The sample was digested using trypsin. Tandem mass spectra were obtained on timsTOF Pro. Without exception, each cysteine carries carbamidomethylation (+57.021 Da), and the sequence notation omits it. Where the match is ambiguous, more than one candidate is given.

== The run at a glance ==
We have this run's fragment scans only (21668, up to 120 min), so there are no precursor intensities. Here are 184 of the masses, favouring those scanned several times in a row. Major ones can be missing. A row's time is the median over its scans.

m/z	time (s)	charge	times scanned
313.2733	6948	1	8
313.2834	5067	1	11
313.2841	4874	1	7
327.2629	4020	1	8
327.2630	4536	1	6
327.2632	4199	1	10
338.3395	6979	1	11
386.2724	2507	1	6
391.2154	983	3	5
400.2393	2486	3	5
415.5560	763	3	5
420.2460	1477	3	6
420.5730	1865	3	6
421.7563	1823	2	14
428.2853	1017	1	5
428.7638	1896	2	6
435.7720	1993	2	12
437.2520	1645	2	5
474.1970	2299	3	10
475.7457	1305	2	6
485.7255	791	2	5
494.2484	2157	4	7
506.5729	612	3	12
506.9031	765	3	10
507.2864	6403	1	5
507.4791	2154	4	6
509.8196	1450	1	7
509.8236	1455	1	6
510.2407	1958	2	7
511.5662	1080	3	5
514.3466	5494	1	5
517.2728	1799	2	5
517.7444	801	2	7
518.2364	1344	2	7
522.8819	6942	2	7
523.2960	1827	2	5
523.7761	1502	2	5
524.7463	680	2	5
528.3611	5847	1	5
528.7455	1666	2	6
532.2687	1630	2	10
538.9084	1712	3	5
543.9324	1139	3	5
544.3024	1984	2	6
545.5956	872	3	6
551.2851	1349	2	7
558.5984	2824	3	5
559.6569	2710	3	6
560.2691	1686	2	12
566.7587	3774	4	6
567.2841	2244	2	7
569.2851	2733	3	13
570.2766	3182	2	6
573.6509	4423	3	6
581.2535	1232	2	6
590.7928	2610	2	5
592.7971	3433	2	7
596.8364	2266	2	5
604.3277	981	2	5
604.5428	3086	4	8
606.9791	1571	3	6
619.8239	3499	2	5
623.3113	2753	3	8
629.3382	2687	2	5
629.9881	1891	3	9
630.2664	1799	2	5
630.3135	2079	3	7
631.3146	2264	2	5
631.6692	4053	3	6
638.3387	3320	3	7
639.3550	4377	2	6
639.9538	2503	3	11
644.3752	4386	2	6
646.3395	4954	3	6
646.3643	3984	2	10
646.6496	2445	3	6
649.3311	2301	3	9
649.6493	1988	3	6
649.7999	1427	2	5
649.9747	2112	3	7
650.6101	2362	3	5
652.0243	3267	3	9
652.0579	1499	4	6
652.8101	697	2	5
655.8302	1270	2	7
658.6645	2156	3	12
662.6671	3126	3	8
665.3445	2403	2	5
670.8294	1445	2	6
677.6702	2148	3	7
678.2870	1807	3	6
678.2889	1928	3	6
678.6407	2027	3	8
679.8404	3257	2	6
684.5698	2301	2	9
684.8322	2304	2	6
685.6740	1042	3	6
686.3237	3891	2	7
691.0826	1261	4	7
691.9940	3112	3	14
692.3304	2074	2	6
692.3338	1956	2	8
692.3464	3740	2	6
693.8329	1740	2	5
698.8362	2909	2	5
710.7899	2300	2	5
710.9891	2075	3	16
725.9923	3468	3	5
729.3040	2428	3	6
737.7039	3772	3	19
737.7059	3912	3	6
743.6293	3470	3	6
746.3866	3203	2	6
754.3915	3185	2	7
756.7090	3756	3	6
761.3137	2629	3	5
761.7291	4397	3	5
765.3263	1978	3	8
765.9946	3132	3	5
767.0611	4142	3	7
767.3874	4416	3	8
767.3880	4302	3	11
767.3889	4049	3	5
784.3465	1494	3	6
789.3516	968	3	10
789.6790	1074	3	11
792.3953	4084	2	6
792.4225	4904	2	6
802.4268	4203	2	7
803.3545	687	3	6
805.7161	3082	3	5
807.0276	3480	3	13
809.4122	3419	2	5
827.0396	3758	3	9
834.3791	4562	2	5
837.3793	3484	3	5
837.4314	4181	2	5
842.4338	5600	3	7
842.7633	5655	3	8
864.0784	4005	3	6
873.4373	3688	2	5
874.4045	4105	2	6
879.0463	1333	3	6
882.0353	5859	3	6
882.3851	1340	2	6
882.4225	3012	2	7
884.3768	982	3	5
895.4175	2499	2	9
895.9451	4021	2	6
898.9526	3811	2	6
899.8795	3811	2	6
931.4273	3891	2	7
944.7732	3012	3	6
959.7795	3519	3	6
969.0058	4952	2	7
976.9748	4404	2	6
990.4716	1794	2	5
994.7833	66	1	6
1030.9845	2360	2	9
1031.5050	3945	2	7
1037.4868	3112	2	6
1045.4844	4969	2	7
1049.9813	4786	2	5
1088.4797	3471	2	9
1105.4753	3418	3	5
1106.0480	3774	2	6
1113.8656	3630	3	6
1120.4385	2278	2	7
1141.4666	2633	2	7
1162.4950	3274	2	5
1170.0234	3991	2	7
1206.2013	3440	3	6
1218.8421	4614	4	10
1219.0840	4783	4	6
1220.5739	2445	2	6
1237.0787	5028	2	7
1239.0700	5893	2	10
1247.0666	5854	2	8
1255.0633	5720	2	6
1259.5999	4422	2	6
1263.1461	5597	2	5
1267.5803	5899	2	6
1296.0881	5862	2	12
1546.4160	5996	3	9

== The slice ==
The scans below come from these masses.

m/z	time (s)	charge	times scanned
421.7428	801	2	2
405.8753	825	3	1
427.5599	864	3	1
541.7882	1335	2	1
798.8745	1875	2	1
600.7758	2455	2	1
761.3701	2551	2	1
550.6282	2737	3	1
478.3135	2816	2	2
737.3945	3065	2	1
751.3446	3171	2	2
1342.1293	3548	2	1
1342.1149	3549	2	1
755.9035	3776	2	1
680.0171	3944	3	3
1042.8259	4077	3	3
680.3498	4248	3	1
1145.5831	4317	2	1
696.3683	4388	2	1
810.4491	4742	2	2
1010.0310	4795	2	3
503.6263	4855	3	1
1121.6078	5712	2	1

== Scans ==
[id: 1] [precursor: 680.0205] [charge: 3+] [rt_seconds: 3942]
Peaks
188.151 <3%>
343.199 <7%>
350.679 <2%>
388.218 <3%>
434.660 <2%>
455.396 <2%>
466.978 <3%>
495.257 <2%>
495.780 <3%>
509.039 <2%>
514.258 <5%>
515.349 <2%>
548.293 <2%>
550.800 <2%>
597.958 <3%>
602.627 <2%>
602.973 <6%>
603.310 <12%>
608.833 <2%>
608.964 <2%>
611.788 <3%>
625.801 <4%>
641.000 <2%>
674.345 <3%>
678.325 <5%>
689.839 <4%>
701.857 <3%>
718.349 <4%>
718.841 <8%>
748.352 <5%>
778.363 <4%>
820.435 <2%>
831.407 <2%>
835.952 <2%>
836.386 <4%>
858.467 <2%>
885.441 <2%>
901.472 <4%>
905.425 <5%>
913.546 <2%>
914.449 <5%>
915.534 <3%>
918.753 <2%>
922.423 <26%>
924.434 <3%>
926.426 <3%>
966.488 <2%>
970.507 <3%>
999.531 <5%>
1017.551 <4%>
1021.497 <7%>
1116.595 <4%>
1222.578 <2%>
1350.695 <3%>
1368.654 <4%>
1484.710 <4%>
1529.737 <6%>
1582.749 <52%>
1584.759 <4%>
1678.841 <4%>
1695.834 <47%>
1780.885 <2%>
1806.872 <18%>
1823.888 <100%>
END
Best candidate: TIQLFGRNSVSGTYGYFK, confident, 99%
Assignments:
ion	m/z
b3	343.199
y4	514.258
y11 2+	611.788
prec-NH3 3+	674.345
y12 2+	689.839
y13 2+	718.349
y6	778.363
y8	922.423
b9-H2O	999.531
b9	1017.551
y9	1021.497
b10	1116.595
y11	1222.578
y14	1582.749
y15-NH3	1678.841
y15	1695.834
y16-NH3	1806.872
y16	1823.888

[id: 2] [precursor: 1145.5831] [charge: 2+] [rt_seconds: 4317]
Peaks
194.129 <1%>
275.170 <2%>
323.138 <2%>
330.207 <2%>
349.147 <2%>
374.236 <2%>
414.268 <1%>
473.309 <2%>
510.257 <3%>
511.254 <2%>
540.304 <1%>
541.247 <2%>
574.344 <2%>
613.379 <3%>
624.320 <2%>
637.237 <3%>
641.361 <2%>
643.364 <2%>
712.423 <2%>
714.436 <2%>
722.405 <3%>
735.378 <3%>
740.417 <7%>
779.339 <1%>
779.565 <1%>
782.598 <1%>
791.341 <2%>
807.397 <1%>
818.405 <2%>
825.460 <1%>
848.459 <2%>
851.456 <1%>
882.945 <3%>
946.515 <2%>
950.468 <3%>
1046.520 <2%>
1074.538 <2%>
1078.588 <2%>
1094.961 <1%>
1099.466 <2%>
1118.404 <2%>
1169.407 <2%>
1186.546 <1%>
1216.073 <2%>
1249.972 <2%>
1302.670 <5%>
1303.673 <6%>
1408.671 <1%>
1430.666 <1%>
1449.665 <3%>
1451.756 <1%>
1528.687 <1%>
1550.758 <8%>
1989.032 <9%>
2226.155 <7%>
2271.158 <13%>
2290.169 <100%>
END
Best candidate: QATGAVLVTM(ox)GGNQVLCTVVGAK, probable, 90%
Assignments:
ion	m/z
y3	275.170
y4	374.236
y5	473.309
b6-H2O	510.257
b6-NH3	511.254
y6	574.344
b7-NH3	624.320
b7	641.361
b8-H2O	722.405
b8	740.417
y9	946.515
y13	1302.670
y13 M+1	1303.673
y15	1550.758
prec	2290.169

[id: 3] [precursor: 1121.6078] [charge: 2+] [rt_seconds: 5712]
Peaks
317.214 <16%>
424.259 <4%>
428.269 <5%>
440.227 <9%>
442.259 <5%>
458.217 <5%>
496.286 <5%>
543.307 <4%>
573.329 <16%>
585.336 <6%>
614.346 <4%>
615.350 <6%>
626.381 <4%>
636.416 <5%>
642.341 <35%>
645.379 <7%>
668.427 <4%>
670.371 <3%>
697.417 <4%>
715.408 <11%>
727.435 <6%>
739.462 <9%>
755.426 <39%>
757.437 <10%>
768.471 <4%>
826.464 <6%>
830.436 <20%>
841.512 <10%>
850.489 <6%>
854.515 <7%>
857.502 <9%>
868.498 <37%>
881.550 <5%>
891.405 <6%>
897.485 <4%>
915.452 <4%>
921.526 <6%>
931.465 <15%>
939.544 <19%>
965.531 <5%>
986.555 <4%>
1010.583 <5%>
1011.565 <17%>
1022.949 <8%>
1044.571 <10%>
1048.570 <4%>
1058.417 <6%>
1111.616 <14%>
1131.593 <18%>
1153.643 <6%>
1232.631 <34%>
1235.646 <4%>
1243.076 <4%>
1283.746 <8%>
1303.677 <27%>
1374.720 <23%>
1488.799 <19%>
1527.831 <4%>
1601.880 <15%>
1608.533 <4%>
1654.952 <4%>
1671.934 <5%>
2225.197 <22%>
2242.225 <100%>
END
Best candidate: LAESGLAIIAATSLTDAAQQAVK, confident, 99%
Assignments:
ion	m/z
y3	317.214
b5	458.217
y5	573.329
a7	614.346
b7	642.341
y7	715.408
a8	727.435
b8	755.426
y8	830.436
b9-H2O	850.489
b9	868.498
y19 2+	921.526
y9	931.465
b10	939.544
b11	1010.583
y10	1044.571
b12	1111.616
y11	1131.593
y12	1232.631
y13	1303.677
y14	1374.720
b16	1527.831
y17	1671.934
prec	2242.225

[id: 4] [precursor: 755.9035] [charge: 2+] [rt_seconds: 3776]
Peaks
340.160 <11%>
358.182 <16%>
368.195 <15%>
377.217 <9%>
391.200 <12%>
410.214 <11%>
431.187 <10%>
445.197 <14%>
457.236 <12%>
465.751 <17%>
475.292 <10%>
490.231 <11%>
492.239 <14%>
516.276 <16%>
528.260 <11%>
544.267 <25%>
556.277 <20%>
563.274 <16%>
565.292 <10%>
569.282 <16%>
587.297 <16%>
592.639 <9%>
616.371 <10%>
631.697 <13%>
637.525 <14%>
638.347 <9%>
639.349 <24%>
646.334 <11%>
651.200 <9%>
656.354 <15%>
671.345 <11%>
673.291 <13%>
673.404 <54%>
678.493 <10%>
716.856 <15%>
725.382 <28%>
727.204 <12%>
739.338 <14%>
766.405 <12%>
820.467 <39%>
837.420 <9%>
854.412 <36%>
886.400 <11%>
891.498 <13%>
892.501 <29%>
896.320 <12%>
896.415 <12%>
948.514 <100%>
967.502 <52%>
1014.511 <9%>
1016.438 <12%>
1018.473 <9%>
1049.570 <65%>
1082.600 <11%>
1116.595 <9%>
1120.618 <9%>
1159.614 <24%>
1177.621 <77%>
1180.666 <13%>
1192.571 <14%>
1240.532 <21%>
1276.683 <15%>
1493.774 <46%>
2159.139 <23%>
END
Best candidate: AYVGATGAFGTVLAGR, confident, 99%
Assignments:
ion	m/z
b4	391.200
y10-H2O 2+	465.751
y11-H2O 2+	516.276
b6	563.274
y6	616.371
y7	673.404
y8	820.467
y9	891.498
y10	948.514
y11	1049.570
y12	1120.618
y13-H2O	1159.614
y13	1177.621
y14	1276.683

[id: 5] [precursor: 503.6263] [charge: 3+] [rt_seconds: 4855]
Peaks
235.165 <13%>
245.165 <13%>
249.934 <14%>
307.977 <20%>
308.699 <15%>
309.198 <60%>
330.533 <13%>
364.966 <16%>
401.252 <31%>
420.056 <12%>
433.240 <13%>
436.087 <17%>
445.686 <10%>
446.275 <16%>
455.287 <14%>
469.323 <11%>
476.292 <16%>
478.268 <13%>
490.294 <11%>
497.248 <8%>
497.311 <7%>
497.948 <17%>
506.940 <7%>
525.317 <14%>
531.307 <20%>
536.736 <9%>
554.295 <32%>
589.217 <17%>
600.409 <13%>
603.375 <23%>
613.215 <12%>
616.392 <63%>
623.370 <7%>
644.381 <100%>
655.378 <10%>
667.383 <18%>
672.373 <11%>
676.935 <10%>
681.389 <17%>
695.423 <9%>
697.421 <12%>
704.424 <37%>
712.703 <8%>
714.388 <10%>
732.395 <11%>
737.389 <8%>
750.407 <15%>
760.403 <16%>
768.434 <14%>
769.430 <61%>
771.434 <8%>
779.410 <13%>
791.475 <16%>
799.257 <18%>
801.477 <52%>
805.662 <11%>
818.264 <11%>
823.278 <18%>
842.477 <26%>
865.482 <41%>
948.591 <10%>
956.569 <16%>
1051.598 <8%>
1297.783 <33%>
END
Best candidate: FGIRGIPTLM(ox)LFK, confident, 99%
Assignments:
ion	m/z
y7 2+	433.240
y4-CH4SO	490.294
prec-NH3 3+	497.948
b5	531.307
y4	554.295
b6	644.381
y5	667.383
y12 2+	681.389
y6-CH4SO	704.424
y6-H2O	750.407
y6	768.434
y7-CH4SO	801.477
b8	842.477
y7	865.482
y12-CH4SO	1297.783

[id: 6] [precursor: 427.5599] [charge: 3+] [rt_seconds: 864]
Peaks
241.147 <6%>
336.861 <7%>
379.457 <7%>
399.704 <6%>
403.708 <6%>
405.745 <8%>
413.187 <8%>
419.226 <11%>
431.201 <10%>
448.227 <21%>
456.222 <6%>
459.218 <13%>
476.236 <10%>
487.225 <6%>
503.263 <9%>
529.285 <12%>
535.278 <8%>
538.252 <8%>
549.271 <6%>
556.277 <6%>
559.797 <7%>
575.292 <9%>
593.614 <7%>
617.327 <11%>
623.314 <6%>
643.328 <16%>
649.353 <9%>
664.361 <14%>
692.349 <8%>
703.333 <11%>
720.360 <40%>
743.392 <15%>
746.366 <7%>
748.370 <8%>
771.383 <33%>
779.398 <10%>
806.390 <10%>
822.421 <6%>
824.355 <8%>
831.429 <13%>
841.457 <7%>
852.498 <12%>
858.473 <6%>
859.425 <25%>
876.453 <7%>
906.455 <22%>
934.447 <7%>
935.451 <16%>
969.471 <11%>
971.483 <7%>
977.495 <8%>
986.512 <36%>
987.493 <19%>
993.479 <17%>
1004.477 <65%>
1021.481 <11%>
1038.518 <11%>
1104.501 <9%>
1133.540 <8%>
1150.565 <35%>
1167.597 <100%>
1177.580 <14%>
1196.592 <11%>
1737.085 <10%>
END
Best candidate: IYQRPFGGQSK, likely, 65%
Assignments:
ion	m/z
y4	419.226
int YQR	448.227
y5-NH3	459.218
int QRPF	529.285
y10-H2O 2+	575.292
y6	623.314
y7-NH3	703.333
y7	720.360
y8-H2O	858.473
y8-NH3	859.425
y8	876.453
y9-H2O	986.512
y9-NH3	987.493
y10-NH3	1150.565
y10	1167.597

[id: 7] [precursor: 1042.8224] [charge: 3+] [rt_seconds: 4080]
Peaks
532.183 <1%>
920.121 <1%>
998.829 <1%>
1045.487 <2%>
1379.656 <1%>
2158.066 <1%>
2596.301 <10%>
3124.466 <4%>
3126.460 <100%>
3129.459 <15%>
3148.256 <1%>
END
Best candidate: DPGTCPDNIVCPAVIRPPPTNCGALGYSK, possible, 60%
Assignments:
ion	m/z
b20	2158.066
y24	2596.301

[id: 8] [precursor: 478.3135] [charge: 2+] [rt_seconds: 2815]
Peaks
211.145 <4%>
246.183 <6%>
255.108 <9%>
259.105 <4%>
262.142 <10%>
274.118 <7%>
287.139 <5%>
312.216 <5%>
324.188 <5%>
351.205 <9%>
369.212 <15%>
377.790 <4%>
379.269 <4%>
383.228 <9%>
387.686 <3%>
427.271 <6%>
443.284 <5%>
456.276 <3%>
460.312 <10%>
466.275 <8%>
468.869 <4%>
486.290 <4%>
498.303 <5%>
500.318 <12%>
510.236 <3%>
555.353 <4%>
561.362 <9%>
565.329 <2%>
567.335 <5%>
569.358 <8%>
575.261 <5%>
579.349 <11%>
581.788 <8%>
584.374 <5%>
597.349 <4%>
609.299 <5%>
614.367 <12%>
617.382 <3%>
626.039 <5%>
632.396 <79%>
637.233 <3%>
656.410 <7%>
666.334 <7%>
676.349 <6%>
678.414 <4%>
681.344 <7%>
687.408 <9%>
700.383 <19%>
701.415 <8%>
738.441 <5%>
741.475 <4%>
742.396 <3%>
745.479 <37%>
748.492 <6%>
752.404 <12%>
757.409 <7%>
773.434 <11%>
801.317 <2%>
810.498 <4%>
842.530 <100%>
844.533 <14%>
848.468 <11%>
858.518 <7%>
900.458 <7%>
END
Best candidate: LPIATTIVK, confident, 99%
Assignments:
ion	m/z
b2	211.145
y2	246.183
int PIAT	383.228
y4-NH3	443.284
y4	460.312
y5	561.362
b6-H2O	579.349
b6	597.349
y6	632.396
y7	745.479
y8	842.530

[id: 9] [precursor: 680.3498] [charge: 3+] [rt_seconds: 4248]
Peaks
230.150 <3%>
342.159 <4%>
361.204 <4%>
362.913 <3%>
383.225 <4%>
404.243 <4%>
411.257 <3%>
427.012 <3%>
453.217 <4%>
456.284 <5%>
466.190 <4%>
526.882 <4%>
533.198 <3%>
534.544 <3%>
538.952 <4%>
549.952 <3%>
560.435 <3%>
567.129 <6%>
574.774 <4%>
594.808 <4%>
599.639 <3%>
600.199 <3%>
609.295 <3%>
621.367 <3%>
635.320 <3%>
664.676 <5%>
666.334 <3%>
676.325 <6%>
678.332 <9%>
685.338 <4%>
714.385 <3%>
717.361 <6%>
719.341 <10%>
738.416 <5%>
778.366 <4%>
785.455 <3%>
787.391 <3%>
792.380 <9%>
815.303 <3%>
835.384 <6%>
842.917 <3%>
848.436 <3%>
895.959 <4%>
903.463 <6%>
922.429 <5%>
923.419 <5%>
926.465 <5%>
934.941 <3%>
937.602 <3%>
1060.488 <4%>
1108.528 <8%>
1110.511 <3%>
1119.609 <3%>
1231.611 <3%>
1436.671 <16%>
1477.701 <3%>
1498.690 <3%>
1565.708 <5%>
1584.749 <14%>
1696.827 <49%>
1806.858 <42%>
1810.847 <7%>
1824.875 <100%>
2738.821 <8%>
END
Compared with scan 1, this peptide measures about 0.99 Da heavier. Recurring here: that scan's y6 and y8. Moved by the same mass: scan 1's y15 to 1696.827, y16 to 1824.875.
Best candidate: TIQLFGRN(deam)SVSGTYGYFK, possible, 50%; TIQLFGRNSVSGTYGYFK at M+1, unlikely, 15%
The 1 Da shift has two readings: isotope or deamidation.
Assignments (best match):
ion	m/z
b4	456.284
y6	778.366
y14 2+	792.380
y7	835.384
y8	922.429
y10	1108.528
y13	1436.671
y14-H2O	1565.708
y15	1696.827
y16-H2O	1806.858
y16	1824.875

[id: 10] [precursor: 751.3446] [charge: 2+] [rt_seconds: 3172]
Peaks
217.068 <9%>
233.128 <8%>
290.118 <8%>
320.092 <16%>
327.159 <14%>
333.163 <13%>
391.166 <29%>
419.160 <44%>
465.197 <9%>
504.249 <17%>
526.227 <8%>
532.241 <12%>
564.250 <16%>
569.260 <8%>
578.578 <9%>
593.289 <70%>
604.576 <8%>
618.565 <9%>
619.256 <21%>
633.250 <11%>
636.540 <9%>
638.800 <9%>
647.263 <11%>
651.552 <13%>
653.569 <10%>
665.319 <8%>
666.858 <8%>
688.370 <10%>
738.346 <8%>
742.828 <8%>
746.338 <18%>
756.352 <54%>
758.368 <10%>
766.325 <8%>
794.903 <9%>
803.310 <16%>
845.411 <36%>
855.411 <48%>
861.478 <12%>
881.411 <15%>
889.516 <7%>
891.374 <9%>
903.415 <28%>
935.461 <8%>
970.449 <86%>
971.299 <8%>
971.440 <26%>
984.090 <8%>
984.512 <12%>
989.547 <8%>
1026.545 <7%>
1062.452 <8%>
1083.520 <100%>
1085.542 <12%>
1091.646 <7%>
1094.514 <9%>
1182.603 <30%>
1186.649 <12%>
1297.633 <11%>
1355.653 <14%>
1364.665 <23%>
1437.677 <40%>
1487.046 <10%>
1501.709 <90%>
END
Best candidate: M(ox)GDVIDVYPYEGK, confident, 99%
Assignments:
ion	m/z
b3	320.092
a4	391.166
b4	419.160
a5	504.249
b5	532.241
y5	593.289
b6	647.263
y6-H2O	738.346
prec-NH3 2+	742.828
b7	746.338
y6	756.352
y7	855.411
b8-H2O	891.374
y8	970.449
y9	1083.520
y10	1182.603
y11	1297.633

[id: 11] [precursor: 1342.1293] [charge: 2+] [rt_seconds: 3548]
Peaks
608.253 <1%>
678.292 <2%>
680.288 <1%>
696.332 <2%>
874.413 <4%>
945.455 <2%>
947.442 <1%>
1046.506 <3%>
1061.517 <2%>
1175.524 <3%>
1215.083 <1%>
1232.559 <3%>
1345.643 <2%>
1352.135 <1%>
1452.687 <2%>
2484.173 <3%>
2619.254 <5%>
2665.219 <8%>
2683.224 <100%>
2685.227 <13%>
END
Best candidate: AQGVSGNVM(ox)TVDYLGETAPVAQCSGR, probable, 90%
Assignments:
ion	m/z
y6	678.292
b8-NH3	696.332
y8	874.413
y9	945.455
y10	1046.506
b12	1175.524
y12	1232.559
y13	1345.643
prec	2683.224

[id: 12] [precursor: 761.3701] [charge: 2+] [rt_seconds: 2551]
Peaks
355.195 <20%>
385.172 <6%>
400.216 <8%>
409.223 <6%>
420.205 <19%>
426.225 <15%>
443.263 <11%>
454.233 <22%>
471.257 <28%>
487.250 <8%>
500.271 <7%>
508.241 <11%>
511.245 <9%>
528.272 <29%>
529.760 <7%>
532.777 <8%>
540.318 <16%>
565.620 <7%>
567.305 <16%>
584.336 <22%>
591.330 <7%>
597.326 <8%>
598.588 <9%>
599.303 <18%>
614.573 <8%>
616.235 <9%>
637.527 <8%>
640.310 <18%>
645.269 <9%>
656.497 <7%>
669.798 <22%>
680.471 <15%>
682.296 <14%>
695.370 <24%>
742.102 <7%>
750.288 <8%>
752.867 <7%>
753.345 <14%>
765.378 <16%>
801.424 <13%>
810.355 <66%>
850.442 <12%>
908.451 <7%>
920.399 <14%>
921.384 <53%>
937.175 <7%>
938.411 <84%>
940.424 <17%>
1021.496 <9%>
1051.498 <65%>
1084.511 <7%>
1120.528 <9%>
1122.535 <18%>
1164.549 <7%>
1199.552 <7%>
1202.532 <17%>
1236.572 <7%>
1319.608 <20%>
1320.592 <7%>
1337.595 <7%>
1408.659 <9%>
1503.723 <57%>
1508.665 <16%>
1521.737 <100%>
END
Best candidate: IATNAIQGADFDASK, confident, 99%
Assignments:
ion	m/z
b4	400.216
y4	420.205
b5	471.257
b6-NH3	567.305
b6	584.336
y6	682.296
b7-NH3	695.370
prec-NH3 2+	752.867
y8	810.355
y9-H2O	920.399
y9-NH3	921.384
y9	938.411
y10	1051.498
y11	1122.535
b12-H2O	1199.552
y12	1236.572
y13-H2O	1319.608
y13-NH3	1320.592
y14	1408.659
prec	1521.737

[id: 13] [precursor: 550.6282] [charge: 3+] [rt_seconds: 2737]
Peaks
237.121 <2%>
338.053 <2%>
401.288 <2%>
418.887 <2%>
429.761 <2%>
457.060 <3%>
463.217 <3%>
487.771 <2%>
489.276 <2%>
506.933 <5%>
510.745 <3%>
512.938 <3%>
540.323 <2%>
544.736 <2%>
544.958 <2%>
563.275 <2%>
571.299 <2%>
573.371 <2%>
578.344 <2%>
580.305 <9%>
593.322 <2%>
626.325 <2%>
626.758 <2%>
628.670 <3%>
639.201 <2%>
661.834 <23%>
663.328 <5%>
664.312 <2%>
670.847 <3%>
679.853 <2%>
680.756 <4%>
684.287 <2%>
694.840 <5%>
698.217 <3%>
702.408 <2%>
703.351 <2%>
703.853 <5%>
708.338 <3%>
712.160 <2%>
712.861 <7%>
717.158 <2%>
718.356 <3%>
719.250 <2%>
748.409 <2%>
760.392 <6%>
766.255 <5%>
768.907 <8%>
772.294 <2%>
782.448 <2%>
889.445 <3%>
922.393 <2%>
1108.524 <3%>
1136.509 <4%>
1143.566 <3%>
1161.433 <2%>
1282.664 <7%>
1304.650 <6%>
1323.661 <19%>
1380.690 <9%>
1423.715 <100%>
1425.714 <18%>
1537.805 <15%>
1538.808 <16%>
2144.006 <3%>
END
Best candidate: LITYGEDRETALIR, confident, 99%
Assignments:
ion	m/z
y3	401.288
y7 2+	429.761
y13 3+	512.938
prec-NH3 3+	544.958
y10-H2O 2+	571.299
y5	573.371
y10 2+	580.305
y11 2+	661.834
y6	702.408
y12-H2O 2+	703.351
y12-NH3 2+	703.853
y13-NH3 2+	760.392
y13 2+	768.907
y11-H2O	1304.650
y12	1423.715

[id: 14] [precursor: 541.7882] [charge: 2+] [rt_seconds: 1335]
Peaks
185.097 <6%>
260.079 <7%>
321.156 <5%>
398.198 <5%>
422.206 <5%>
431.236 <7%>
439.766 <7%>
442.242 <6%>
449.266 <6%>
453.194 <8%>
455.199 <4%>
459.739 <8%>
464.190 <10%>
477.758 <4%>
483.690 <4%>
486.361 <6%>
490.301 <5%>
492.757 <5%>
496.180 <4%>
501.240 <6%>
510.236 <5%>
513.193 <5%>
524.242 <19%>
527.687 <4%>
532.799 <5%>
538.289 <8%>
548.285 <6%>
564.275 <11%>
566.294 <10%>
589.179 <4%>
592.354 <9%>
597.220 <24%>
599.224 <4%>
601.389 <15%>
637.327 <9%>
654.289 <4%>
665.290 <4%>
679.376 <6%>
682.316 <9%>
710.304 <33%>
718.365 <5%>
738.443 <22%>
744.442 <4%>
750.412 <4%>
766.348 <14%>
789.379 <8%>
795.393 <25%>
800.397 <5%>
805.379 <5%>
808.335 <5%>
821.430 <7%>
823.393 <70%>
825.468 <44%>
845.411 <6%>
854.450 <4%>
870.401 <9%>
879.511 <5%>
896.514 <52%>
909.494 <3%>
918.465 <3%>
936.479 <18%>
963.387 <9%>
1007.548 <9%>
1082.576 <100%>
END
Best candidate: GEASHDLLLK, confident, 99%
Assignments:
ion	m/z
b9-H2O 2+	459.739
b5-H2O	464.190
y4	486.361
b6	597.220
y5	601.389
b7	710.304
y6	738.443
a8	795.393
b8-H2O	805.379
b8	823.393
y7	825.468
y8	896.514
b9-H2O	918.465
b9	936.479
y9-H2O	1007.548
prec	1082.576

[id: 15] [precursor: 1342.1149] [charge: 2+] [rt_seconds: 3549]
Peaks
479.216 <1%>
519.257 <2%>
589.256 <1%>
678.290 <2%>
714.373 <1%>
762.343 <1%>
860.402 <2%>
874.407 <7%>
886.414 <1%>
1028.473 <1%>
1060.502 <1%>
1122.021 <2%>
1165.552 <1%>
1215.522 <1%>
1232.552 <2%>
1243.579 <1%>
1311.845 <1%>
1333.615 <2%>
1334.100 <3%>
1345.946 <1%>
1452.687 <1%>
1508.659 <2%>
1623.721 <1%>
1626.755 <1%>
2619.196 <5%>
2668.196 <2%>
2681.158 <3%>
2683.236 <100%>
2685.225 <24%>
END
The same precursor as scan 11 and at about the same time. Recurring here: scan 11's y6, y8 and y12.
Best candidate: AQGVSGNVM(ox)TVDYLGETAPVAQCSGR, possible, 60%
Assignments:
ion	m/z
y6	678.290
y8	874.407
y10-H2O	1028.473
b11	1060.502
y12-NH3	1215.522
y12	1232.552
y15	1623.721

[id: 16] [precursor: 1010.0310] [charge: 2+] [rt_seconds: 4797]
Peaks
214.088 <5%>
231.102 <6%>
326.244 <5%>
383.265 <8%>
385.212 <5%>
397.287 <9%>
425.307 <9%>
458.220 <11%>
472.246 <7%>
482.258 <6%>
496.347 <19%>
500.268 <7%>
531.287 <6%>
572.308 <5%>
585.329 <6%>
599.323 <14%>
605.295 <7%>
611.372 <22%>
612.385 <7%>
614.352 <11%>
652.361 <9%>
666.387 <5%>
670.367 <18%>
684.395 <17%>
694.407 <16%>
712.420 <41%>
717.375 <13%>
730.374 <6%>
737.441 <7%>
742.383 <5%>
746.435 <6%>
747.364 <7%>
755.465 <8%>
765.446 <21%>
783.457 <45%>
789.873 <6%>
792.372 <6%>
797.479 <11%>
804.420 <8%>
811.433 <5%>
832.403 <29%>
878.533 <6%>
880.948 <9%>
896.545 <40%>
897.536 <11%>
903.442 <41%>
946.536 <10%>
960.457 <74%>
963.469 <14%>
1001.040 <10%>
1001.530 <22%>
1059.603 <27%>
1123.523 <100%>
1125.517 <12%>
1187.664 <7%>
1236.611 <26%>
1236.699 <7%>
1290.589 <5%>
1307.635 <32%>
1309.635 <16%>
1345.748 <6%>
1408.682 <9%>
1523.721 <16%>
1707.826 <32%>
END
Best candidate: VIVLADTALYGADLDEAAAK, confident, 99%
Assignments:
ion	m/z
int IVL	326.244
b4	425.307
y5-NH3	472.246
b5	496.347
b6	611.372
b7-H2O	694.407
b7	712.420
y7	717.375
a8	755.465
b8-H2O	765.446
b8	783.457
y8	832.403
b9-H2O	878.533
b9	896.545
y9	903.442
y10	960.457
prec-H2O 2+	1001.040
prec-NH3 2+	1001.530
b10	1059.603
y11	1123.523
b12	1187.664
y12	1236.611
y13	1307.635
y14	1408.682
y15	1523.721
y17	1707.826

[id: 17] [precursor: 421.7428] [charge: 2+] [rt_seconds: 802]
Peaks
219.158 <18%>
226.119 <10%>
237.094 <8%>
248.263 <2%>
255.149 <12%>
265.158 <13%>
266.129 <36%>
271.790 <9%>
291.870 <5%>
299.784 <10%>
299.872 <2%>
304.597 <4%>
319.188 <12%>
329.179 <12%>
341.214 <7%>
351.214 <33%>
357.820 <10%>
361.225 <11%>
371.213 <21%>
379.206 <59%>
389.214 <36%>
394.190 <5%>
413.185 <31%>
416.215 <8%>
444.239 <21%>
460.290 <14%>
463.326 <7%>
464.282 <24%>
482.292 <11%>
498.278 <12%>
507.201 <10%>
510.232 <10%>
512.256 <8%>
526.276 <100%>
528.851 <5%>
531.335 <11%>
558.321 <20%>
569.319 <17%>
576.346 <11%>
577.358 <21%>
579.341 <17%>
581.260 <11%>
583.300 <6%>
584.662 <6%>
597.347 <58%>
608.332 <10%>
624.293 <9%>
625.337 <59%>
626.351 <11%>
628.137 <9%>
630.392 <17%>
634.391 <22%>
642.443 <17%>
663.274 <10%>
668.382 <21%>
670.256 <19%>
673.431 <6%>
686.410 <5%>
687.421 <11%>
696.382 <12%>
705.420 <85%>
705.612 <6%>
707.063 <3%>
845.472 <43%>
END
Best candidate: HGALFVAK, probable, 95%
Assignments:
ion	m/z
b3	266.129
a4	351.214
b4	379.206
int GALF	389.214
y4	464.282
a5	498.278
b5	526.276
y5	577.358
a6	597.347
b6	625.337
a7	668.382
b7	696.382
y7	705.420

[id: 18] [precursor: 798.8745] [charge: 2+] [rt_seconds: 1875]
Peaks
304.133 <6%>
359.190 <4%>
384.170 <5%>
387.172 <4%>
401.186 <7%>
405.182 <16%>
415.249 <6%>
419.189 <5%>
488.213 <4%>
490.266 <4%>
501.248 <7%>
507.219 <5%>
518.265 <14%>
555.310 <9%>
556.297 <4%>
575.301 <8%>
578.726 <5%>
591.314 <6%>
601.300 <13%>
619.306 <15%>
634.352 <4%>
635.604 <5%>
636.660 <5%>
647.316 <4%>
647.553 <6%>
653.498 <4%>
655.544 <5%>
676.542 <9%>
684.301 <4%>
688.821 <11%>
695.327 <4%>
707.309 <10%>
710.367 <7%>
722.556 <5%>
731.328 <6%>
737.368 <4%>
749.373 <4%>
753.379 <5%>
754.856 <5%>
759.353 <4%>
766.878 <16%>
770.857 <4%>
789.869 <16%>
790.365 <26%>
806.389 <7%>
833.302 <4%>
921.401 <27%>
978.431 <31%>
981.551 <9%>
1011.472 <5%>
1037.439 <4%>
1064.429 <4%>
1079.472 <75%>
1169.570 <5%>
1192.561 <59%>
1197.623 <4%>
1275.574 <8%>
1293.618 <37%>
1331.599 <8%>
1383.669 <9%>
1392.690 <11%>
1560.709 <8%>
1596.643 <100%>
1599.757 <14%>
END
Best candidate: GM(ox)VTLTGDVNSETEK, confident, 99%
Assignments:
ion	m/z
b3	304.133
y3-H2O	359.190
b4-H2O	387.172
b4	405.182
a5	490.266
b5	518.265
b6-CH4SO	555.310
a6	591.314
b6-H2O	601.300
b6	619.306
y12 2+	647.316
y6	707.309
prec-CH4SO 2+	766.878
prec-H2O 2+	789.869
prec-NH3 2+	790.365
y7	806.389
y8	921.401
y9	978.431
y10	1079.472
y11	1192.561
y12	1293.618
y13	1392.690

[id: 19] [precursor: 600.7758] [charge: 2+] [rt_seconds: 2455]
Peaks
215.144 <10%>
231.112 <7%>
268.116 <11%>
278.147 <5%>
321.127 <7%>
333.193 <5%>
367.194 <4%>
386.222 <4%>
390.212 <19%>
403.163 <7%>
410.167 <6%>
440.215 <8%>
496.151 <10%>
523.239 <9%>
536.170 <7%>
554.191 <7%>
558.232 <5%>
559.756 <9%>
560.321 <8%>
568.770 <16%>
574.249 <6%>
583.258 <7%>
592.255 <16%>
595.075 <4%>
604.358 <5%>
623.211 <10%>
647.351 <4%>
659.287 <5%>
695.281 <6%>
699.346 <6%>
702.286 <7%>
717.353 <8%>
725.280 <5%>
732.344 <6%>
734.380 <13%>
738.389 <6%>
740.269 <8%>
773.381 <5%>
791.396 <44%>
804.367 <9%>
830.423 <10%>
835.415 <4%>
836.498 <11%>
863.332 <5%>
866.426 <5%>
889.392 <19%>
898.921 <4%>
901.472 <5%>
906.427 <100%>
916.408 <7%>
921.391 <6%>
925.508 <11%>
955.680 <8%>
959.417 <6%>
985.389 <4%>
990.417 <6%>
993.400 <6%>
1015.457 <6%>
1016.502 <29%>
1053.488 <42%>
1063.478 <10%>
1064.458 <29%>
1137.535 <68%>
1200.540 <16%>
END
Best candidate: M(ox)FDGSSVAGWK, confident, 99%
Assignments:
ion	m/z
b2-CH4SO	231.112
y2	333.193
y3	390.212
b4-CH4SO	403.163
b5	554.191
y5	560.321
prec-CH4SO 2+	568.770
prec-NH3 2+	592.255
b6-H2O	623.211
y6	647.351
y7-NH3	717.353
y7	734.380
y8-H2O	773.381
y8	791.396
y9-NH3	889.392
y9	906.427
y10	1053.488

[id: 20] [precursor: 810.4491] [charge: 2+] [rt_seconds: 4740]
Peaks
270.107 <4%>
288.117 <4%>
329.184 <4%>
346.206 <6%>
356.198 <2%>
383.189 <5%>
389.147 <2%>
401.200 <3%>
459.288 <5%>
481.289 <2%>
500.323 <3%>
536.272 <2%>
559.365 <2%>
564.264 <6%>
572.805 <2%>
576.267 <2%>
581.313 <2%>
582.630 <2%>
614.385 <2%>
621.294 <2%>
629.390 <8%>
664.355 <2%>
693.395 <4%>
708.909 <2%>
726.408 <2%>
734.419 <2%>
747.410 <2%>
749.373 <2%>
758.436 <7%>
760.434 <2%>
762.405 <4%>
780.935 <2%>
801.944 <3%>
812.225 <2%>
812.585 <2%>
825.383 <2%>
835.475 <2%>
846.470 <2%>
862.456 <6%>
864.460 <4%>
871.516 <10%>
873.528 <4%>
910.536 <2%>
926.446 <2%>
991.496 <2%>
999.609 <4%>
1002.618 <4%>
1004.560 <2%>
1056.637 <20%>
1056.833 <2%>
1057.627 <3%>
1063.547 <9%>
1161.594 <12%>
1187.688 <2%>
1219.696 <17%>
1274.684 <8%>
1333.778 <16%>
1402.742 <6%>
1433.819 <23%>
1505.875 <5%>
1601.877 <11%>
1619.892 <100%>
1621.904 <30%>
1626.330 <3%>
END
Best candidate: DATLYGKLEAVLQAK, confident, 99%
Assignments:
ion	m/z
b3-H2O	270.107
b3	288.117
y3-NH3	329.184
y3	346.206
b4-H2O	383.189
b4	401.200
y4	459.288
b5	564.264
b11 2+	581.313
b6	621.294
y6	629.390
y13-NH3 2+	708.909
b7	749.373
y7	758.436
prec-NH3 2+	801.944
b8	862.456
y8	871.516
b9	991.496
y9	999.609
y10	1056.637
b11	1161.594
y11	1219.696
b12	1274.684
b13	1402.742
y13	1433.819
prec	1619.892

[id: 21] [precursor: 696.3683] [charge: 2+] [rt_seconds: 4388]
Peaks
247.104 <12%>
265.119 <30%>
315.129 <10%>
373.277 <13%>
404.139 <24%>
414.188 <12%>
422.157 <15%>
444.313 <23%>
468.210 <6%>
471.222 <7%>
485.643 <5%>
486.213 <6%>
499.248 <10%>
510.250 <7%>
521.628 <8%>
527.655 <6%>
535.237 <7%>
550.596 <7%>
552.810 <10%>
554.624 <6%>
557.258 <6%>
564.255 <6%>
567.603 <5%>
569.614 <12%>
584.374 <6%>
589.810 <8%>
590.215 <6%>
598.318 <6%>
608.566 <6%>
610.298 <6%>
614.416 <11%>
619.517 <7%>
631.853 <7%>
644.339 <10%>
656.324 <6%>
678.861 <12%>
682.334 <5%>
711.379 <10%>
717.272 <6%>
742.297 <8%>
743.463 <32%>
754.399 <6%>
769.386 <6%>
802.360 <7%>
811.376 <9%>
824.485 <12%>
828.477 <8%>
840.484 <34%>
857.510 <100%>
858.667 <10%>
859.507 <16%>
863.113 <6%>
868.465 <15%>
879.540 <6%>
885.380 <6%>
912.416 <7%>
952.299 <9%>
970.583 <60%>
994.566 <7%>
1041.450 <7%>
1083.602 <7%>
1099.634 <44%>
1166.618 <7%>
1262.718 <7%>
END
Best candidate: EYEINEAVALLK, confident, 99%
Assignments:
ion	m/z
a2	265.119
int NEA	315.129
y3	373.277
b3-H2O	404.139
b3	422.157
y4	444.313
b4	535.237
y6	614.416
y11 2+	631.853
y7	743.463
y8-NH3	840.484
y8	857.510
y9	970.583
y10	1099.634
y11	1262.718

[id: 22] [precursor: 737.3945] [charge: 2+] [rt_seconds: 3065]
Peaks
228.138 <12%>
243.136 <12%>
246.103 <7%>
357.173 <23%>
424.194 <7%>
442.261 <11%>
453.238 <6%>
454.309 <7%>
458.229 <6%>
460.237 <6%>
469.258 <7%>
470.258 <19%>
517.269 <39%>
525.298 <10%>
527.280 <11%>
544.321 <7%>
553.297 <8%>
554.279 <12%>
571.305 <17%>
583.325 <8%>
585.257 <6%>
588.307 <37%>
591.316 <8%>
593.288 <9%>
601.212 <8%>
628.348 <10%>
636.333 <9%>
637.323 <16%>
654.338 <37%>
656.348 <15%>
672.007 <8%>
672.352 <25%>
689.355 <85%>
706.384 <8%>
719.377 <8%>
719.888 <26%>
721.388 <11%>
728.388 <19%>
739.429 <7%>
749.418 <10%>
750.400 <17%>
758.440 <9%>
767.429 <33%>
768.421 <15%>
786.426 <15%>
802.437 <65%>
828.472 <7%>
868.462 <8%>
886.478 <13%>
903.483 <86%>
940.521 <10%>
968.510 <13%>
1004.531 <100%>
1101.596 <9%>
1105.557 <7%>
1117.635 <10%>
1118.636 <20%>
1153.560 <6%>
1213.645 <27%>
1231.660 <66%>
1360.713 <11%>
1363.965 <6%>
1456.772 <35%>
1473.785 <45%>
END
Best candidate: ELAKETLTVAGWR, likely, 80%
Assignments:
ion	m/z
b2	243.136
b4	442.261
b5-H2O	553.297
b5-NH3	554.279
b5	571.305
b6-H2O	654.338
b6	672.352
y6	689.355
prec-H2O 2+	728.388
b7-H2O	767.429
y7	802.437
b8-H2O	868.462
b8	886.478
y8	903.483
b9-NH3	968.510
y11-H2O	1213.645
y11	1231.660
prec	1473.785

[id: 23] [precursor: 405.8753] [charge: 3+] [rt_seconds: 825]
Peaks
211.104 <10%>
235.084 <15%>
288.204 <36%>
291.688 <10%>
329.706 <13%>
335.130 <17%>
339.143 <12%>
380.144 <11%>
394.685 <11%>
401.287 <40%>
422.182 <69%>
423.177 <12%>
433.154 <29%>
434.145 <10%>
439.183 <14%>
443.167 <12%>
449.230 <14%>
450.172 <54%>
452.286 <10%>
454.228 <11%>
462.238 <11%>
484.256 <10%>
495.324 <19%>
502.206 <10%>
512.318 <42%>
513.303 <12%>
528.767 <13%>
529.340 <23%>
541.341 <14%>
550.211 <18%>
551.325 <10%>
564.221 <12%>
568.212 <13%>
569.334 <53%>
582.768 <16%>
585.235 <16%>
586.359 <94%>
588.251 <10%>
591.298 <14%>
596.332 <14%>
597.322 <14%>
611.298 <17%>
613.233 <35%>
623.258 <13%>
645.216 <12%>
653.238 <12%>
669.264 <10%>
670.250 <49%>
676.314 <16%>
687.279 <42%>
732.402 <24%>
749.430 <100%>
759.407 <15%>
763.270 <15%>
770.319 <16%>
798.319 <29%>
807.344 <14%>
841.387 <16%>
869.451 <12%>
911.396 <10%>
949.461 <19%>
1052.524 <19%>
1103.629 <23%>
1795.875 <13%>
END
Best candidate: QSNHYGQIIR, confident, 99%
Assignments:
ion	m/z
y2	288.204
y3	401.287
b4-NH3	450.172
int SNHY	502.206
y4-NH3	512.318
y4	529.340
y5-NH3	569.334
y5	586.359
b5-NH3	613.233
b6-H2O	669.264
b6-NH3	670.250
b6	687.279
y6-NH3	732.402
y6	749.430
b7-NH3	798.319
y7-NH3	869.451
b8-NH3	911.396

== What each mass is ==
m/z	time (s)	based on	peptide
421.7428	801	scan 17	HGALFVAK
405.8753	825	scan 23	QSNHYGQIIR
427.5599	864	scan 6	IYQRPFGGQSK (uncertain)
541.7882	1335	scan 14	GEASHDLLLK
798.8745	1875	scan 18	GM(ox)VTLTGDVNSETEK
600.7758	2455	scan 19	M(ox)FDGSSVAGWK
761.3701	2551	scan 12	IATNAIQGADFDASK
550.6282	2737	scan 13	LITYGEDRETALIR
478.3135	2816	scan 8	LPIATTIVK
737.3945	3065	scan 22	ELAKETLTVAGWR (uncertain)
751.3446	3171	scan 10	M(ox)GDVIDVYPYEGK
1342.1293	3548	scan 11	AQGVSGNVM(ox)TVDYLGETAPVAQCSGR
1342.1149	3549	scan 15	AQGVSGNVM(ox)TVDYLGETAPVAQCSGR (uncertain)
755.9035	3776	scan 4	AYVGATGAFGTVLAGR
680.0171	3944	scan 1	TIQLFGRNSVSGTYGYFK
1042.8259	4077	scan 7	DPGTCPDNIVCPAVIRPPPTNCGALGYSK (uncertain)
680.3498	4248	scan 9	TIQLFGRN(deam)SVSGTYGYFK (uncertain)
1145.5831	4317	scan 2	QATGAVLVTM(ox)GGNQVLCTVVGAK
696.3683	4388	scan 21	EYEINEAVALLK
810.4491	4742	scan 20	DATLYGKLEAVLQAK
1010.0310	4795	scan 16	VIVLADTALYGADLDEAAAK
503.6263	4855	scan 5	FGIRGIPTLM(ox)LFK
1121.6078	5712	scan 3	LAESGLAIIAATSLTDAAQQAVK